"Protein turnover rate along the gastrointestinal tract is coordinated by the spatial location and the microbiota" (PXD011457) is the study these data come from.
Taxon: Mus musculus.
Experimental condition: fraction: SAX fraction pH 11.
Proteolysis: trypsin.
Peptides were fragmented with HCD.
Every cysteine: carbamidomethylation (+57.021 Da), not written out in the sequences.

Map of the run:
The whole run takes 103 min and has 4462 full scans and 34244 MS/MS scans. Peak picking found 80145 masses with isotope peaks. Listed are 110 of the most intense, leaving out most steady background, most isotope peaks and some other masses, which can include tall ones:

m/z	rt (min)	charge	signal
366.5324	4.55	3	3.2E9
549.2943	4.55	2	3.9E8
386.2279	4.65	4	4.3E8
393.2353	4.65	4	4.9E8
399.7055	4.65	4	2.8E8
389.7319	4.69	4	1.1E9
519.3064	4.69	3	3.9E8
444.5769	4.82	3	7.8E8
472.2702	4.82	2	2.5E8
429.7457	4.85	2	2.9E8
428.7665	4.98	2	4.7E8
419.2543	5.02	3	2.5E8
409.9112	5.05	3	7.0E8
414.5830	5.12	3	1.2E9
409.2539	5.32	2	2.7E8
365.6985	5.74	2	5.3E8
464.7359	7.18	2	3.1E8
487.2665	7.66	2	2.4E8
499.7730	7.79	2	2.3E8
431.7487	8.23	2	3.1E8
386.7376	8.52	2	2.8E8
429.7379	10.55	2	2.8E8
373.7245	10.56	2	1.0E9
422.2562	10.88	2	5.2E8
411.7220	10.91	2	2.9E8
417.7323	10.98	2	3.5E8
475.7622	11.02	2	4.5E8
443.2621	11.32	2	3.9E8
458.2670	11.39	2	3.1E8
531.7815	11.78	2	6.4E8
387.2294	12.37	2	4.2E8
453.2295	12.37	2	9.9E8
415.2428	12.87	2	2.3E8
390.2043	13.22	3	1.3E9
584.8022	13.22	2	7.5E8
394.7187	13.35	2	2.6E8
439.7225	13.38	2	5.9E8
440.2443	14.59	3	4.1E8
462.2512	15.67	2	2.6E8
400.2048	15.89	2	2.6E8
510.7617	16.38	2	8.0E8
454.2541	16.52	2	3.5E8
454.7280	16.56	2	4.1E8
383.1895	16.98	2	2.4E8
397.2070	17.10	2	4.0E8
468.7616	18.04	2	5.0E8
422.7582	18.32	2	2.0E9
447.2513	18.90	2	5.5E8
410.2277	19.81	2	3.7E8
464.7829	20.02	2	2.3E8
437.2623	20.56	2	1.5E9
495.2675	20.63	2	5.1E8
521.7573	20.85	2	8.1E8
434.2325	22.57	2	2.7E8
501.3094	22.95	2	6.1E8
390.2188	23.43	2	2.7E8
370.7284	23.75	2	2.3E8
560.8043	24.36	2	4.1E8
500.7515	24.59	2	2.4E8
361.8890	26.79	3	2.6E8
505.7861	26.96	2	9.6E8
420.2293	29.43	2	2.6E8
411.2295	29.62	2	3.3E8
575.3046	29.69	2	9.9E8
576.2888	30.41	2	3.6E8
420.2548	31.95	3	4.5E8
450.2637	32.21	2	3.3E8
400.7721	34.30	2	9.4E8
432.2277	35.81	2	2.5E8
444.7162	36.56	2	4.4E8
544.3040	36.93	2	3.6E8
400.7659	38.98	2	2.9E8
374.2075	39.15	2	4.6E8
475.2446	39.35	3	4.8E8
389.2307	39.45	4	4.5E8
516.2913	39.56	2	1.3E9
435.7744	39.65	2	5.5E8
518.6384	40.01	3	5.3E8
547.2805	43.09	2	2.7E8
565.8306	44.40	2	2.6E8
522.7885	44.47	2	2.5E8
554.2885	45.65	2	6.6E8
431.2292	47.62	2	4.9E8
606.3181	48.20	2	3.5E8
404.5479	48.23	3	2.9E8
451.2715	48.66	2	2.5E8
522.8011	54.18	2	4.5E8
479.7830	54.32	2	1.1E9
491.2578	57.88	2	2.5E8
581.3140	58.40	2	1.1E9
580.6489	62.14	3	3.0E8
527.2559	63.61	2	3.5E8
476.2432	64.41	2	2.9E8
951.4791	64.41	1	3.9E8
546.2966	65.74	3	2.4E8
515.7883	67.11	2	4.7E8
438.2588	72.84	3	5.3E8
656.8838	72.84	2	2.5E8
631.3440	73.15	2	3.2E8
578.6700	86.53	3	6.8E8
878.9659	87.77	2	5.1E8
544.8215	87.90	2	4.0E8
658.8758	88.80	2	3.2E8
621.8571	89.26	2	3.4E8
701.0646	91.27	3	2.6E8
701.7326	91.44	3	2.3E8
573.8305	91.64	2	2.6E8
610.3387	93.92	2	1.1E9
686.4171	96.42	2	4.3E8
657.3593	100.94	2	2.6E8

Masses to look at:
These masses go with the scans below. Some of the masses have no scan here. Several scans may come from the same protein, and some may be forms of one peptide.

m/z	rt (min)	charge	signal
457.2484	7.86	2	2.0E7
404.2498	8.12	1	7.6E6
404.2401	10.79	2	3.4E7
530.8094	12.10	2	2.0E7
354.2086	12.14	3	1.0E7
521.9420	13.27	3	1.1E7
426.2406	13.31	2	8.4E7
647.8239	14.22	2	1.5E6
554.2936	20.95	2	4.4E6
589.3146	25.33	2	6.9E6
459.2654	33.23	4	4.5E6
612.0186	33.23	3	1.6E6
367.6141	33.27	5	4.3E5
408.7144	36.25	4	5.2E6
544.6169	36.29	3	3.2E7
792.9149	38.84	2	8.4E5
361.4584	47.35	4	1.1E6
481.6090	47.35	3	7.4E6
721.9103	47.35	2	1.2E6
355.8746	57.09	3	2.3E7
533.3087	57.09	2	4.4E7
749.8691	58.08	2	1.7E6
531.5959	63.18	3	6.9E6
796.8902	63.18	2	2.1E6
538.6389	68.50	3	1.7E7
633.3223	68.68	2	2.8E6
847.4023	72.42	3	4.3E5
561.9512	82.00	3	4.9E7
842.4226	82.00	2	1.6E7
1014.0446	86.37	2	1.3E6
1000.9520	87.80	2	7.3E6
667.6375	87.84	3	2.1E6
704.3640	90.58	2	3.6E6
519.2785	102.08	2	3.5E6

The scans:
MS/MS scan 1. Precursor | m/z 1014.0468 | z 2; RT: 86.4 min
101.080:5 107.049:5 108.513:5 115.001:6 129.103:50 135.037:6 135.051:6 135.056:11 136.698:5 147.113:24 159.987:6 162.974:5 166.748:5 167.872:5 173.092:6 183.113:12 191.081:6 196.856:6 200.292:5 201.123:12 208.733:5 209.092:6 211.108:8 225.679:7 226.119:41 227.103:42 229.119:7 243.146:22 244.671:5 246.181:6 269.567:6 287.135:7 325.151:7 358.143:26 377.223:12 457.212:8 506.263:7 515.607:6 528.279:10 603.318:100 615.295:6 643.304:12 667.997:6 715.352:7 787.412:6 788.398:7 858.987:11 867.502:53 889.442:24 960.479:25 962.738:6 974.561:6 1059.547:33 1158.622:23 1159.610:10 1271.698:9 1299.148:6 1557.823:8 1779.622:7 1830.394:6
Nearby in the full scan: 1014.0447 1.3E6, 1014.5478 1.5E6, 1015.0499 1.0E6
Annotated peaks: y1 (147.11); y2 (246.18); y3 (377.22); y4 (506.26); y5 (603.32); y7 (788.40); y8 (889.44); y9 (960.48); y10 (1059.55); y11 (1158.62); y12 (1271.70); b2 (229.12); b5 (528.28); b6 (643.30); y1-H2O (129.10); b2-H2O (211.11); b3-H2O (325.15); a2 (201.12); int(AT) (173.09); int(PE-H2O) (209.09); int(QP) (226.12); int(PE) (227.10); int(NK) (243.15); int(TGQ) (287.14); int(PEM) (358.14); int(PEMV) (457.21)
Matches:
1. EVNKGDILVVATGQPEMVK	secure, 99%

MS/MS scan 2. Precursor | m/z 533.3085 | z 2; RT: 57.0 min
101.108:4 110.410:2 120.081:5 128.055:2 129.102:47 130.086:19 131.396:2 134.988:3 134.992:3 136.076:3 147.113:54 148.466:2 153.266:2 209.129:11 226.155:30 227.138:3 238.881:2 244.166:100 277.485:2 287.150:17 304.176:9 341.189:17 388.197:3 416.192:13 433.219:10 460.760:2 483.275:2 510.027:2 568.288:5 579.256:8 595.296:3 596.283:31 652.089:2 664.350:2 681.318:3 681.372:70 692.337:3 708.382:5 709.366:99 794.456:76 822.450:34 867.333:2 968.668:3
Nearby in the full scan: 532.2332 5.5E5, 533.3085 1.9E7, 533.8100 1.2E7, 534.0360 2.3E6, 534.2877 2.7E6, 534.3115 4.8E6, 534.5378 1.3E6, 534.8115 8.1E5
Annotated peaks: y1 (147.11); y2 (244.17); b2 (304.18); b3 (433.22); b4 (596.28); b5 (709.37); b6 (822.45); y1-H2O (129.10); y1-NH3 (130.09); y2-H2O (226.16); y2-NH3 (227.14); b2-NH3 (287.15); b3-NH3 (416.19); b4-NH3 (579.26); b5-NH3 (692.34); a4 (568.29); a5 (681.37); a6 (794.46); imm K (101.11); imm F (120.08); imm Y (136.08)
Matches:
1. FREYLIPK	secure, 99%

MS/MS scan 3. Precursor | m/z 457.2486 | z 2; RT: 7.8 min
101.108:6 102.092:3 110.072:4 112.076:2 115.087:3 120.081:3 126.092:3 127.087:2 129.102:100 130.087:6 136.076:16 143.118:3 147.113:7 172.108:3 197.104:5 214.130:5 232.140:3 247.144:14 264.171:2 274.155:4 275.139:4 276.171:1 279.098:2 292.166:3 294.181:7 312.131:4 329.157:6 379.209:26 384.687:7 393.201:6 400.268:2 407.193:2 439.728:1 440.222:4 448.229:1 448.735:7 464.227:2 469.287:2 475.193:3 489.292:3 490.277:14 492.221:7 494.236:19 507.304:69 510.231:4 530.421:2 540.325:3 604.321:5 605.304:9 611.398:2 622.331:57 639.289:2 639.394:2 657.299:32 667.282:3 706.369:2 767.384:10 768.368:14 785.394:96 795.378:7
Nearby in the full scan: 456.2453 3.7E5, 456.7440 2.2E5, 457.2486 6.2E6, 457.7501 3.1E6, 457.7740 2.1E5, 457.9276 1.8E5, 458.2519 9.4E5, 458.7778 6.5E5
Annotated peaks: y1 (147.11); y2 (294.18); y4 (507.30); y5 (622.33); y6 (785.39); y6^2+ (393.20); b2 (292.17); b3 (407.19); b6 (767.38); y1-H2O (129.10); y1-NH3 (130.09); y2-H2O (276.17); y4-H2O (489.29); y4-NH3 (490.28); y5-H2O (604.32); y5-NH3 (605.30); y6-NH3 (768.37); y6-NH3^2+ (384.69); b2-H2O (274.16); b2-NH3 (275.14); a1 (101.11); a2 (264.17); p-NH3^2+ (448.74); int(GR) (214.13); int(YD) (279.10); int(DGR) (329.16); int(YDGR) (492.22); imm F (120.08); imm Y (136.08)
Matches:
1. KYDGRFK	secure, 99%

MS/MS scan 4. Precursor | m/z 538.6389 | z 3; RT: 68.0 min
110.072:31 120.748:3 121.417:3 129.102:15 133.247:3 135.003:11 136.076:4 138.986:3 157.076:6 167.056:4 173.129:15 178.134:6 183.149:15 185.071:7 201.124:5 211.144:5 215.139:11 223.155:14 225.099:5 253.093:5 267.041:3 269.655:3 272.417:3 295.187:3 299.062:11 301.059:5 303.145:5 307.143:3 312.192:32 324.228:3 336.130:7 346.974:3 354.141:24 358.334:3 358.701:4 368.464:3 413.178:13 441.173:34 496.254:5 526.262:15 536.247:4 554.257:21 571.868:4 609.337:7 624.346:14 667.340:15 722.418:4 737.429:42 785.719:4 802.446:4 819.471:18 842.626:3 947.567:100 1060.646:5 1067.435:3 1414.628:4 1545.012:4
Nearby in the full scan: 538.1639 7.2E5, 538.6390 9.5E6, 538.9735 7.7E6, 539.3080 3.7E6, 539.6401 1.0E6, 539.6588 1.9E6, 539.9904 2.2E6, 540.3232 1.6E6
Annotated peaks: y4 (554.26); y5 (667.34); b9 (947.57); b10 (1060.65); y1-H2O (129.10); y4-H2O (536.25); imm Y (136.08)
Matches:
1. IYGLTKATVIEMFK	uncertain, 55%

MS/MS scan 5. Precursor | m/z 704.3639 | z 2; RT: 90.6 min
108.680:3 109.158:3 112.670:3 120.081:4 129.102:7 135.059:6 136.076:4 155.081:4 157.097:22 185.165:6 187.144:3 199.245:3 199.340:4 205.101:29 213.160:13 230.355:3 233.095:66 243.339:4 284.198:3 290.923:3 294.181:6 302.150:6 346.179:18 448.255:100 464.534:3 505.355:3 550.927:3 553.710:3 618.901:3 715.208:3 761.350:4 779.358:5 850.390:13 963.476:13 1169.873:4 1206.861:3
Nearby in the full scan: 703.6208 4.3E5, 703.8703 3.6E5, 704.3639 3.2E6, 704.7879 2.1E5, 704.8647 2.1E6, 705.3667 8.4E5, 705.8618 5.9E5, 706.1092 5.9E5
Annotated peaks: y2 (294.18); y4 (448.26); y7 (779.36); y8 (850.39); y9 (963.48); b2 (233.10); b3 (346.18); y1-H2O (129.10); y7-H2O (761.35); a2 (205.10); int(PG) (155.08); int(IV-CO) (185.17); int(IV) (213.16); int(VLA) (284.20); int(PGF) (302.15); imm F (120.08)
Matches:
1. TMIVLAESDPGFK	secure, 99%

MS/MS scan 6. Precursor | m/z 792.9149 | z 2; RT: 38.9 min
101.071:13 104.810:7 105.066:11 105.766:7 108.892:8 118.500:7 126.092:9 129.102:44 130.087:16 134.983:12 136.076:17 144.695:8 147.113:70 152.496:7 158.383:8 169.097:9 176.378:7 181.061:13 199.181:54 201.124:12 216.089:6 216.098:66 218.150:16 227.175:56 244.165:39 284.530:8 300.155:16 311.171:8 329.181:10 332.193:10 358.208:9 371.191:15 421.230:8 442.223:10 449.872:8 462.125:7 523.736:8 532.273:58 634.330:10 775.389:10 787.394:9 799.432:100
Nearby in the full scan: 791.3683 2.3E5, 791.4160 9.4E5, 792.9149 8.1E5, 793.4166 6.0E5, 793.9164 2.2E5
Annotated peaks: y1 (147.11); y2 (244.17); y3 (358.21); y5 (532.27); y8 (799.43); b2 (227.18); y1-H2O (129.10); y1-NH3 (130.09); a2 (199.18); int(PA) (169.10); int(LS) (201.12); int(SQ) (216.10); int(LSQ-H2O) (311.17); int(LSQ) (329.18); imm Q (101.07)
Matches:
1. ILSQSQEPAVSSNPK	probable, 90%

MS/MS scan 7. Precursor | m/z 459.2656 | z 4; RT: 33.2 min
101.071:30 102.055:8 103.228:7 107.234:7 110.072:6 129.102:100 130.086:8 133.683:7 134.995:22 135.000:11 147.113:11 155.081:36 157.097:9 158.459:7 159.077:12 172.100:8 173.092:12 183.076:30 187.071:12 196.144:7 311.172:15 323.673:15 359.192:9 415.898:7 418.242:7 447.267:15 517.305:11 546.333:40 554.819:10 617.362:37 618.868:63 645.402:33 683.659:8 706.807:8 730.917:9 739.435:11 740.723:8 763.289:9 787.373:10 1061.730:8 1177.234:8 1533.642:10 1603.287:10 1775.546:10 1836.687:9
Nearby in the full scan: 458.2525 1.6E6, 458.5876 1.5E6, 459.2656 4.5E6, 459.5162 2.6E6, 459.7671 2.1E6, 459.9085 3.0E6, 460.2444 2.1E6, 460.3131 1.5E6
Annotated peaks: y1 (147.11); y4 (447.27); y5 (546.33); y6 (645.40); y12^2+ (618.87); y14^2+ (739.44); y1-H2O (129.10); y1-NH3 (130.09); y14-NH3^2+ (730.92); b2-H2O (183.08); a1 (102.06); a2 (173.09); imm Q (101.07); imm H (110.07)
Matches:
1. EAGVQIAGRHAVVVGRSK	probable, 90%

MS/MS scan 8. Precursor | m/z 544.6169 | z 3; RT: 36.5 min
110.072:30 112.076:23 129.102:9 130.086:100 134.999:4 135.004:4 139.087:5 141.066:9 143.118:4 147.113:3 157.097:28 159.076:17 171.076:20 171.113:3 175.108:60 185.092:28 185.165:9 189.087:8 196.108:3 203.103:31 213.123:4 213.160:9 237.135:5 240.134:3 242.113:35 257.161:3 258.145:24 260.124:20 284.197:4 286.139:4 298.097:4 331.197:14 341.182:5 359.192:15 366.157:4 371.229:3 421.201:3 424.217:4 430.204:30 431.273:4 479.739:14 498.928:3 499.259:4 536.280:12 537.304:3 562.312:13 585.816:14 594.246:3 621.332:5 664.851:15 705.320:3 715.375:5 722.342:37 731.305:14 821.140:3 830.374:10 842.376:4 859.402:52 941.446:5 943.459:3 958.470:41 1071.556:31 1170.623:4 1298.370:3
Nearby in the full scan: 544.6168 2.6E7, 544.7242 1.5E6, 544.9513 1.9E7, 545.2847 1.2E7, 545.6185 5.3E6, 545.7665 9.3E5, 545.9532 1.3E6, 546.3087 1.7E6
Annotated peaks: y1 (147.11); y3 (431.27); y4 (562.31); y5 (722.34); y6 (859.40); y6^2+ (430.20); y7 (958.47); y7^2+ (479.74); y8 (1071.56); y8^2+ (536.28); y9 (1170.62); y9^2+ (585.82); y10^2+ (621.33); y11^2+ (664.85); y12^2+ (715.38); b2 (203.10); y1-H2O (129.10); y1-NH3 (130.09); y2-H2O (257.16); y2-NH3 (258.15); y5-NH3 (705.32); y6-NH3 (842.38); y7-NH3 (941.45); b2-H2O (185.09); b3-H2O (286.14); a2 (175.11); int(SA-H2O) (141.07); int(AV-CO) (143.12); int(SA) (159.08); int(TS-H2O) (171.08); int(AV) (171.11); int(VI-CO) (185.17); int(TS) (189.09); int(VI) (213.16); int(VH) (237.14); int(TSA-H2O) (242.11); int(TSA) (260.12); int(AVI) (284.20); int(HC) (298.10); int(TSAV) (359.19); int(SAVI) (371.23); imm H (110.07)
Matches:
1. TTTSAVIVHCMRQK	secure, 99%

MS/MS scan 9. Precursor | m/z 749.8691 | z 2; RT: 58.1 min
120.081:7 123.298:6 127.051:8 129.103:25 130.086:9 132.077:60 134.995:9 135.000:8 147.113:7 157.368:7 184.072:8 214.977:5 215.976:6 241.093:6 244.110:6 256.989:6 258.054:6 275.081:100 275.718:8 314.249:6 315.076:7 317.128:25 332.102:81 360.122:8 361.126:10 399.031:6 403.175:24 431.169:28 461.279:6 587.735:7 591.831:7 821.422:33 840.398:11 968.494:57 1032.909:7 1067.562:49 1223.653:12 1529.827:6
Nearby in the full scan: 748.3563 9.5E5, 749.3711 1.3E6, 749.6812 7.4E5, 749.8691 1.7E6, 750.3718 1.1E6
Annotated peaks: y1 (147.11); y7 (821.42); y8 (968.49); y9 (1067.56); y11 (1223.65); b2 (275.08); b3 (332.10); b4 (431.17); y1-H2O (129.10); y1-NH3 (130.09); b2-NH3 (258.05); b3-NH3 (315.08); a4 (403.18); int(CGV) (317.13); imm F (120.08)
Matches:
1. NCGVVFSSGRTWK with an M+1 precursor	secure, 99%

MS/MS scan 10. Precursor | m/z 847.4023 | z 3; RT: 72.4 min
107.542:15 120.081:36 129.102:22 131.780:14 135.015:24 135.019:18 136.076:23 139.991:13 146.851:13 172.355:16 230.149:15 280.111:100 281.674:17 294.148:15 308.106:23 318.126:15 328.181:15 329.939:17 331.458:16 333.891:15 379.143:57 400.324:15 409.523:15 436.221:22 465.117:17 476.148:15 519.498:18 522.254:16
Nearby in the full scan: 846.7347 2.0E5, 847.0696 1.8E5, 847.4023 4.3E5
Annotated peaks: y2 (294.15); y4 (436.22); b2 (308.11); b3 (379.14); y1-H2O (129.10); y2-CH4SO (230.15); a2 (280.11); imm F (120.08); imm Y (136.08)
Matches:
1. CFALYRQAYTANNSSQVQAAM(+15.99)K with an M+2 precursor	uncertain, 60%

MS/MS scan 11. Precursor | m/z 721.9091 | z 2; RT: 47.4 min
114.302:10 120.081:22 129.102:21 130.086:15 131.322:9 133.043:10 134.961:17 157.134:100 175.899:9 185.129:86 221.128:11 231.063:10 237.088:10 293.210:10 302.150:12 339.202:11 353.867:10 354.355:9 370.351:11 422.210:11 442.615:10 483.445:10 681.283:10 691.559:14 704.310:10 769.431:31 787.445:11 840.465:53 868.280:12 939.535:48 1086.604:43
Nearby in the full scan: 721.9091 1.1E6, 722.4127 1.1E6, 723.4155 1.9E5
Annotated peaks: y6 (769.43); y7 (840.47); y8 (939.54); y9 (1086.60); b2 (185.13); y1-H2O (129.10); y1-NH3 (130.09); b4-H2O (339.20); a2 (157.13); imm F (120.08)
Matches:
1. ALATFVAHRELSK	probable, 90%

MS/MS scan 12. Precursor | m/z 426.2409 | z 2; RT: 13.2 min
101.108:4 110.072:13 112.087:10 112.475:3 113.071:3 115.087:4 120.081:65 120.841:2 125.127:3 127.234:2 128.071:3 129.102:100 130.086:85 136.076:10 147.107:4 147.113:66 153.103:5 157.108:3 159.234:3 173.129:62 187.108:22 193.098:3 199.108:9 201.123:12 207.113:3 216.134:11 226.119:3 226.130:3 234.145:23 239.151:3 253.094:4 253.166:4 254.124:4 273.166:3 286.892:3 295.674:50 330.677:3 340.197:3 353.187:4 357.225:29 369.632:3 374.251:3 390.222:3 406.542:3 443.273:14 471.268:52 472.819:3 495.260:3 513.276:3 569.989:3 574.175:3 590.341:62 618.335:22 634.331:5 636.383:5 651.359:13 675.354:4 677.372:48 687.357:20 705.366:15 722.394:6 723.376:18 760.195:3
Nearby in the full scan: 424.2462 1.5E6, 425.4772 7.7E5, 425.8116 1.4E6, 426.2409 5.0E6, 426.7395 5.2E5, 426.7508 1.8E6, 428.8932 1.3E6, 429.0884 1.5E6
Annotated peaks: y1 (147.11); y2 (234.15); y4 (495.26); y5 (651.36); b2 (201.12); b3 (357.23); b4 (471.27); b5 (618.34); b6 (705.37); b6^2+ (353.19); y1-H2O (129.10); y1-NH3 (130.09); y2-H2O (216.13); y5-NH3 (634.33); b3-NH3 (340.20); b6-H2O (687.36); a2 (173.13); a4 (443.27); a5 (590.34); a6 (677.37); imm K (101.11); imm R-NH3 (112.09); imm F (120.08)
Matches:
1. SLRNFSK	probable, 90%

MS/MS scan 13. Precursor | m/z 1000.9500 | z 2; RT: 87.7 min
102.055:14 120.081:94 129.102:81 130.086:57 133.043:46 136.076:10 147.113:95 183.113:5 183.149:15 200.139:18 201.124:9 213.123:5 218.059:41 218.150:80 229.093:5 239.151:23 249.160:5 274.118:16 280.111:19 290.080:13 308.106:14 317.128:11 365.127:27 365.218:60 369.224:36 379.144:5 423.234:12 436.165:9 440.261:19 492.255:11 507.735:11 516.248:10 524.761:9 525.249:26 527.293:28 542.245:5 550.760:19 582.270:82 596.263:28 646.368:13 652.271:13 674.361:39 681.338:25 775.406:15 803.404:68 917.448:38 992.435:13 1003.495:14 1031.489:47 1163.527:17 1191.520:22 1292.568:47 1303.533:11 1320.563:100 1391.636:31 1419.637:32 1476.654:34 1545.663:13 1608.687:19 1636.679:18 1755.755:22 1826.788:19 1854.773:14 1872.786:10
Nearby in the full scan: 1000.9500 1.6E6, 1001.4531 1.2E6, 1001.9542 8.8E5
Annotated peaks: y1 (147.11); y2 (218.15); y3 (365.22); y4 (525.25); y5 (582.27); y6 (681.34); b2 (213.12); b3 (369.22); b4 (440.26); b5 (527.29); b6 (674.36); b7 (803.40); b8 (917.45); b9 (1031.49); b9^2+ (516.25); b10 (1191.52); b10^2+ (596.26); b11 (1320.56); b12 (1419.64); b13 (1476.65); b14 (1636.68); b16 (1854.77); y1-H2O (129.10); y1-NH3 (130.09); y2-H2O (200.14); y2-NH3 (201.12); b4-NH3 (423.23); b9-NH3^2+ (507.74); b11-NH3 (1303.53); b11-NH3^2+ (652.27); a6 (646.37); a7 (775.41); a9 (1003.50); a10 (1163.53); a11 (1292.57); a12 (1391.64); a14 (1608.69); a16 (1826.79); p-NH3^2+ (992.44); int(GC) (218.06); int(NN) (229.09); int(CF-CO) (280.11); int(CE) (290.08); int(CF) (308.11); int(VGC) (317.13); int(GCF) (365.13); int(CFA) (379.14); int(GCFA) (436.17); imm E (102.06); imm F (120.08); imm C(cam) (133.04)
Matches:
1. (+42.01)-AVRASFENNCEVGCFAK	secure, 99%

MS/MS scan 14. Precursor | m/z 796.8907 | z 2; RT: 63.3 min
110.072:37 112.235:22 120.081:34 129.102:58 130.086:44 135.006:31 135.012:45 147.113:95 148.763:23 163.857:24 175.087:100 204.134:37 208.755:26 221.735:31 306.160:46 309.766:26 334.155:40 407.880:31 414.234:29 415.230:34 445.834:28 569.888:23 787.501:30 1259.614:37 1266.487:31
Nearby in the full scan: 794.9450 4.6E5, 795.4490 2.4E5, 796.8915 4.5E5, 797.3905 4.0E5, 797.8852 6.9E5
Annotated peaks: y1 (147.11); y2 (204.13); y4 (415.23); y12 (1259.61); b2 (334.16); y1-H2O (129.10); y1-NH3 (130.09); a2 (306.16); imm F (120.08)
Matches:
1. FWANFARNGNPNGK	probable, 90%

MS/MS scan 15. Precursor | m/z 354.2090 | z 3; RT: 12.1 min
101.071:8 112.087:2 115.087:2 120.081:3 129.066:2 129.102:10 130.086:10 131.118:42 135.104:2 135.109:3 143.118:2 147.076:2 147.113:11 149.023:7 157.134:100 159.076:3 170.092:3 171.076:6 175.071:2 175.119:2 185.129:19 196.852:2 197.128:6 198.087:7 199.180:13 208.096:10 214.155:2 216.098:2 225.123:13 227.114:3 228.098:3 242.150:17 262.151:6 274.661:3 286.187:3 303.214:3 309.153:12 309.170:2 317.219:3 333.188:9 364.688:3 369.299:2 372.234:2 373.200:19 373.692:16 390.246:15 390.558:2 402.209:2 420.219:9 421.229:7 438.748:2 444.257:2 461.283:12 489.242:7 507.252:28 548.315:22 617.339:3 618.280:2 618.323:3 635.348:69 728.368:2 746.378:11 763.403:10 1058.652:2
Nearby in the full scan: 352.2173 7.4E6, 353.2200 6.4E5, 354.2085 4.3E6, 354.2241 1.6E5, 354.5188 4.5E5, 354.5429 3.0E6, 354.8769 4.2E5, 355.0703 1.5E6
Annotated peaks: y1 (147.11); y2 (303.21); y3 (390.25); y4 (461.28); y5 (548.32); y5^2+ (274.66); y6 (635.35); y7 (763.40); y8^2+ (438.75); b2 (185.13); y1-H2O (129.10); y1-NH3 (130.09); y2-NH3 (286.19); y3-H2O (372.23); y4-NH3 (444.26); y6-H2O (617.34); y6-NH3 (618.32); y6-H2O^2+ (309.17); y7-NH3 (746.38); y7-H2O^2+ (373.20); y7-NH3^2+ (373.69); a2 (157.13); int(SS-CO) (147.08); int(SA) (159.08); int(SS) (175.07); int(QS-H2O) (198.09); int(LQ-CO) (214.16); int(QS) (216.10); int(LQ) (242.15); int(SASR) (402.21); imm Q (101.07); imm R-NH3 (112.09)
Matches:
1. ALLQSSASRK	secure, 99%

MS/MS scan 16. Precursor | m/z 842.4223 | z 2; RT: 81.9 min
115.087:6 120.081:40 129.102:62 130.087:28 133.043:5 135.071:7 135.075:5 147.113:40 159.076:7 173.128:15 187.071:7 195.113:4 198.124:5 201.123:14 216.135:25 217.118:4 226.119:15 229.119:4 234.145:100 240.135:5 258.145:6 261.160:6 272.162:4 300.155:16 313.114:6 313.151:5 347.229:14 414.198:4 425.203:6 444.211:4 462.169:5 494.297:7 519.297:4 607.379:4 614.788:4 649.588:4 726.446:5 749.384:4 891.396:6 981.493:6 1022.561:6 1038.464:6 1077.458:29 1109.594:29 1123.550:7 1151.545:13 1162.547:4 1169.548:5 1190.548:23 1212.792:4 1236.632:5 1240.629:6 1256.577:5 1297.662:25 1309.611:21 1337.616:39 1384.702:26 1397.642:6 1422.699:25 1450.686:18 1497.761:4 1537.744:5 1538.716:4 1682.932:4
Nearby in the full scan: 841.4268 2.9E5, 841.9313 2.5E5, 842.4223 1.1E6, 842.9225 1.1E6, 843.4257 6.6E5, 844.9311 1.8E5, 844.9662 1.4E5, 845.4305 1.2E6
Annotated peaks: y1 (147.11); y2 (234.15); y3 (347.23); y4 (494.30); y5 (607.38); y9 (1022.56); y10 (1109.59); y11 (1240.63); y12 (1297.66); y13 (1384.70); y14 (1497.76); y14^2+ (749.38); b2 (187.07); b3 (300.16); b5 (444.21); b11 (1077.46); b12 (1190.55); b13 (1337.62); b14 (1450.69); b15 (1537.74); y1-H2O (129.10); y1-NH3 (130.09); y2-H2O (216.14); y2-NH3 (217.12); a2 (159.08); a3 (272.16); a12 (1162.55); a14 (1422.70); int(LS-CO) (173.13); int(LS) (201.12); int(DL) (229.12); int(LSG-H2O) (240.14); int(LSG) (258.15); int(LF) (261.16); imm F (120.08)
Matches:
1. ADLSGMSGSRDLFISK	secure, 99%

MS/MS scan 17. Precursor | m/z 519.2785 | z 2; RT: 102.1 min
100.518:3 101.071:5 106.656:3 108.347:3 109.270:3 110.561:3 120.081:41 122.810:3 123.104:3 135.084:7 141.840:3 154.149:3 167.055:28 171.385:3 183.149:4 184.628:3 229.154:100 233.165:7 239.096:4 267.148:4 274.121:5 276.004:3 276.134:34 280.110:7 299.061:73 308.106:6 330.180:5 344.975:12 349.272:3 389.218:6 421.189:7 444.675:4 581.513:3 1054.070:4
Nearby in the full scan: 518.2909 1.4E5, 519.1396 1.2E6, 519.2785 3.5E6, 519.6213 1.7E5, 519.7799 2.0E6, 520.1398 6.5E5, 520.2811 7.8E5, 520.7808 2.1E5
Annotated peaks: y2 (229.15); b2 (276.13); b3 (389.22); int(IC) (274.12); int(CF-CO) (280.11); int(CF) (308.11); int(ICF) (421.19); imm Q (101.07); imm F (120.08)
Matches:
1. FQICFIPI	probable, 85%

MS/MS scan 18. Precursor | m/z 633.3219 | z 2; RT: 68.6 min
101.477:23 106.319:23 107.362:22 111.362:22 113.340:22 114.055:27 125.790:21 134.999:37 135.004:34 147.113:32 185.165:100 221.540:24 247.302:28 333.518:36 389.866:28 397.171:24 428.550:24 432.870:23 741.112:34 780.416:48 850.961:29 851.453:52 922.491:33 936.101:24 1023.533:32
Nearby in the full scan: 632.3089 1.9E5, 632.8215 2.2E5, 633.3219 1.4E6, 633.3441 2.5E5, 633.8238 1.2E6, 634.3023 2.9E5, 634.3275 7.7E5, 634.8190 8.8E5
Annotated peaks: y1 (147.11); y6 (780.42); y7 (851.45); y8 (922.49); y9 (1023.53); b1 (114.06); b4-H2O (397.17)
Matches:
1. (+42.01)-AETAAGLCRFK	secure, 99%

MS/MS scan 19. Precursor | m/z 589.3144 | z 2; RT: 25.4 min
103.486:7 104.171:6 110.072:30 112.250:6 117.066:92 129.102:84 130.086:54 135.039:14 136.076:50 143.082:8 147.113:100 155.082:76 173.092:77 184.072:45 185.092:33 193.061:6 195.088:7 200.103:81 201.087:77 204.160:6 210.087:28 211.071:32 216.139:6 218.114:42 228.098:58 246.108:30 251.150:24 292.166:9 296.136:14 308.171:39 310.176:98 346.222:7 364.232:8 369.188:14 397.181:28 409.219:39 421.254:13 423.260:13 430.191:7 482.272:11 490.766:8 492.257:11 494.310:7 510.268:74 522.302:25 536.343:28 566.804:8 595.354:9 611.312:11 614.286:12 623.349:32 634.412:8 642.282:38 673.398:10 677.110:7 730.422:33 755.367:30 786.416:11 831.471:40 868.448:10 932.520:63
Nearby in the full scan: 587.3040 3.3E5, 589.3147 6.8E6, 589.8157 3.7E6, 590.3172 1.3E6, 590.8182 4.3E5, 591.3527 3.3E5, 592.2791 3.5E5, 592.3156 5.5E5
Annotated peaks: none
Matches: unassigned

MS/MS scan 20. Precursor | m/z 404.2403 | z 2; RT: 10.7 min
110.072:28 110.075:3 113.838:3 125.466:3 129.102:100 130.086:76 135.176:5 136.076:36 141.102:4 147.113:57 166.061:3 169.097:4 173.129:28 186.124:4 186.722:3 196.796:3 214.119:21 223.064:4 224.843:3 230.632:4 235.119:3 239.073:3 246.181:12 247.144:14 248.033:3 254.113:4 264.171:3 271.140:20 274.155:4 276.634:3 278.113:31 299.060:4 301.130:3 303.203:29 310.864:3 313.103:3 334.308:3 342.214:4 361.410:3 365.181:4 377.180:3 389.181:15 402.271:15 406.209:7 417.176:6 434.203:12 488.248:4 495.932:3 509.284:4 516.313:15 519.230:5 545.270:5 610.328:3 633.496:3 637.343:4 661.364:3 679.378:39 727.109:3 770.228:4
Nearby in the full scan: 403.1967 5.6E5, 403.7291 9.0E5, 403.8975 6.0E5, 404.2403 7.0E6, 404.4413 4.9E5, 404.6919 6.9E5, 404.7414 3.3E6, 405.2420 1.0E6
Annotated peaks: y1 (147.11); y2 (246.18); y3 (303.20); y4 (402.27); y5 (516.31); y6 (679.38); b3 (406.21); b6 (661.36); y1-H2O (129.10); y1-NH3 (130.09); b2-H2O (274.16); b3-NH3 (389.18); b4-NH3 (488.25); b5-NH3 (545.27); a2 (264.17); int(NV-CO) (186.12); int(NV) (214.12); int(NVG) (271.14); int(YN) (278.11); int(YNV) (377.18); int(YNVG) (434.20); imm Y (136.08)
Matches:
1. KYNVGVK	secure, 99%

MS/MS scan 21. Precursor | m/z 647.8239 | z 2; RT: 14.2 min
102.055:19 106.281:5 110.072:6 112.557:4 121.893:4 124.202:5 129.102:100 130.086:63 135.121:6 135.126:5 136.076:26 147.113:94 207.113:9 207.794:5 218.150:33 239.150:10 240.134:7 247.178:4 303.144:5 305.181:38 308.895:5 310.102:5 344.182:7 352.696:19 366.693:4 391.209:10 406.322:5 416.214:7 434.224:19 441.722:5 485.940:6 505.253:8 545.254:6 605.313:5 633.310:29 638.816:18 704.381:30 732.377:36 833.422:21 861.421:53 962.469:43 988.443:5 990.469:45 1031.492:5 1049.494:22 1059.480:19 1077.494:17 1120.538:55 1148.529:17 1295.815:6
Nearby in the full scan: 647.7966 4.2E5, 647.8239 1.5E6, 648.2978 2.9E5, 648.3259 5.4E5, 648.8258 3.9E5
Annotated peaks: y1 (147.11); y2 (218.15); y3 (305.18); y4 (434.22); b3 (391.21); b4 (505.25); b5 (633.31); b6 (732.38); b6^2+ (366.69); b7 (861.42); b8 (990.47); b9 (1077.49); b10 (1148.53); y1-H2O (129.10); y1-NH3 (130.09); y4-H2O (416.21); y5-H2O (545.25); b9-H2O (1059.48); a2 (207.11); a5 (605.31); a6 (704.38); a7 (833.42); a8 (962.47); a9 (1049.49); a10 (1120.54); p-H2O^2+ (638.82); imm E (102.06); imm Y (136.08)
Matches:
1. AYRNQVEESAK	secure, 99%

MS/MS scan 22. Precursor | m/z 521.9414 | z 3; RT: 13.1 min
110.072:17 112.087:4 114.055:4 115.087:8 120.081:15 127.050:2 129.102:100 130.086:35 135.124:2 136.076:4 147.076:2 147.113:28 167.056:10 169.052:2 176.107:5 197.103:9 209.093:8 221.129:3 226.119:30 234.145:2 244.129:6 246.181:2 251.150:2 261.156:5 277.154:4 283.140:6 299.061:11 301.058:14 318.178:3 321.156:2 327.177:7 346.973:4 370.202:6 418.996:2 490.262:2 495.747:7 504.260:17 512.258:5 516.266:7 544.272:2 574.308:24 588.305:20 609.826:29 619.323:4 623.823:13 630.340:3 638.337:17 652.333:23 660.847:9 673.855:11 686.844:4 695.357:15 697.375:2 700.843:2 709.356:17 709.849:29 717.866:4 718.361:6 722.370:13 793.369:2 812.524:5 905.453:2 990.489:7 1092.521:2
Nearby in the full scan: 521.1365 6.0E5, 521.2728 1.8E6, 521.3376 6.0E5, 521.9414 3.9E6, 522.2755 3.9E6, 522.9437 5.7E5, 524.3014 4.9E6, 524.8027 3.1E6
Annotated peaks: y1 (147.11); y2 (261.16); y3 (318.18); y14^2+ (619.32); y15^2+ (697.38); b1 (114.06); b3 (327.18); b6 (512.26); b8^2+ (370.20); b11^2+ (504.26); b13^2+ (588.31); b14^2+ (623.82); b15^2+ (652.33); b16^2+ (709.36); y1-H2O (129.10); y1-NH3 (130.09); y2-NH3 (244.13); b8-NH3 (722.37); b11-NH3 (990.49); b11-NH3^2+ (495.75); b12-NH3^2+ (544.27); b16-NH3^2+ (700.84); p-NH3^3+ (516.27); int(GPA) (226.12); imm R-NH3 (112.09)
Matches:
1. (+42.01)-AGRGGAARPNGPAAGNK	secure, 99%

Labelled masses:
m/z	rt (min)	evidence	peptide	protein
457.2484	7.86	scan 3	KYDGRFK	Idh1
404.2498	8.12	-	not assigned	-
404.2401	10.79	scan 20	KYNVGVK	Idh1
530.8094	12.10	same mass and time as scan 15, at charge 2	ALLQSSASRK	Pa2g4
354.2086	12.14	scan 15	ALLQSSASRK	Pa2g4
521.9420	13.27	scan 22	(+42.01)-AGRGGAARPNGPAAGNK	Rab5c
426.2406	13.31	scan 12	SLRNFSK	Cyp2c65
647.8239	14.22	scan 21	AYRNQVEESAK	Slmap
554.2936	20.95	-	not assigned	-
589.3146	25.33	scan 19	not assigned	-
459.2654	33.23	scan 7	EAGVQIAGRHAVVVGRSK	Mthfd1
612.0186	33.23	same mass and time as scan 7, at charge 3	EAGVQIAGRHAVVVGRSK	Mthfd1
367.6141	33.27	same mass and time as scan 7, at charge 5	EAGVQIAGRHAVVVGRSK	Mthfd1
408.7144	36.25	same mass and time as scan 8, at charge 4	TTTSAVIVHCMRQK	Ces1f
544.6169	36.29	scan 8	TTTSAVIVHCMRQK	Ces1f
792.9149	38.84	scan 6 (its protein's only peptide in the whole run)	ILSQSQEPAVSSNPK	Gpr107 (rests on one peptide)
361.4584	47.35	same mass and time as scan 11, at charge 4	ALATFVAHRELSK	Acot11
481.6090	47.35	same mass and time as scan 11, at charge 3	ALATFVAHRELSK	Acot11
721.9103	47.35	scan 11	ALATFVAHRELSK	Acot11
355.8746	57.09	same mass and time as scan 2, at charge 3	FREYLIPK	Cyp2c65
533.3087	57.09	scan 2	FREYLIPK	Cyp2c65
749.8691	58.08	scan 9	NCGVVFSSGRTWK with an M+1 precursor	Cyp2c65
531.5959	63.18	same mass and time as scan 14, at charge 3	FWANFARNGNPNGK	Ces1f
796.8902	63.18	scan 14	FWANFARNGNPNGK	Ces1f
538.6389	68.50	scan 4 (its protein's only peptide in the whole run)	IYGLTKATVIEMFK (uncertain)	Pramel26, if the peptide is right (rests on one peptide)
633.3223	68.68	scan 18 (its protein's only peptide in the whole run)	(+42.01)-AETAAGLCRFK	Tbl3 (rests on one peptide)
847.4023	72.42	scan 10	CFALYRQAYTANNSSQVQAAM(+15.99)K with an M+2 precursor (uncertain)	Tomm70, if the peptide is right
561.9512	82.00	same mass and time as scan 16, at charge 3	ADLSGMSGSRDLFISK	Serpinb1a (or a close relative)
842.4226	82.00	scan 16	ADLSGMSGSRDLFISK	Serpinb1a (or a close relative)
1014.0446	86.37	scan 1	EVNKGDILVVATGQPEMVK	Mthfd1
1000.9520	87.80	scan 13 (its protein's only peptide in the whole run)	(+42.01)-AVRASFENNCEVGCFAK	Eif6 (rests on one peptide)
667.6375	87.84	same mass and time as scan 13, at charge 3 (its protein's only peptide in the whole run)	(+42.01)-AVRASFENNCEVGCFAK	Eif6 (rests on one peptide)
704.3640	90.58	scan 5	TMIVLAESDPGFK	Fam114a1
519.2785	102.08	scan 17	FQICFIPI	Cyp2c65

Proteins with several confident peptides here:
- Scans 1 and 7: 2 peptides of C-1-tetrahydrofolate synthase, cytoplasmic (Mthfd1, Q922D8). These scans cover residues 158-175 and 205-223 of its 935 residues.
- Scans 2, 9, 12 and 17: 4 peptides of unspecific monooxygenase (Cyp2c65, Q148B1). These scans cover residues 53-59, 109-121, 376-383 and 483-490 of its 490 residues.
- Scans 3 and 20: 2 peptides of Isocitrate dehydrogenase [NADP] cytoplasmic (Idh1, O88844). These scans cover residues 66-72 and 218-224 of its 414 residues.
- Scans 8 and 14: 2 peptides of Carboxylesterase 1F (Ces1f, Q91WU0). These scans cover residues 275-288 and 497-510 of its 561 residues.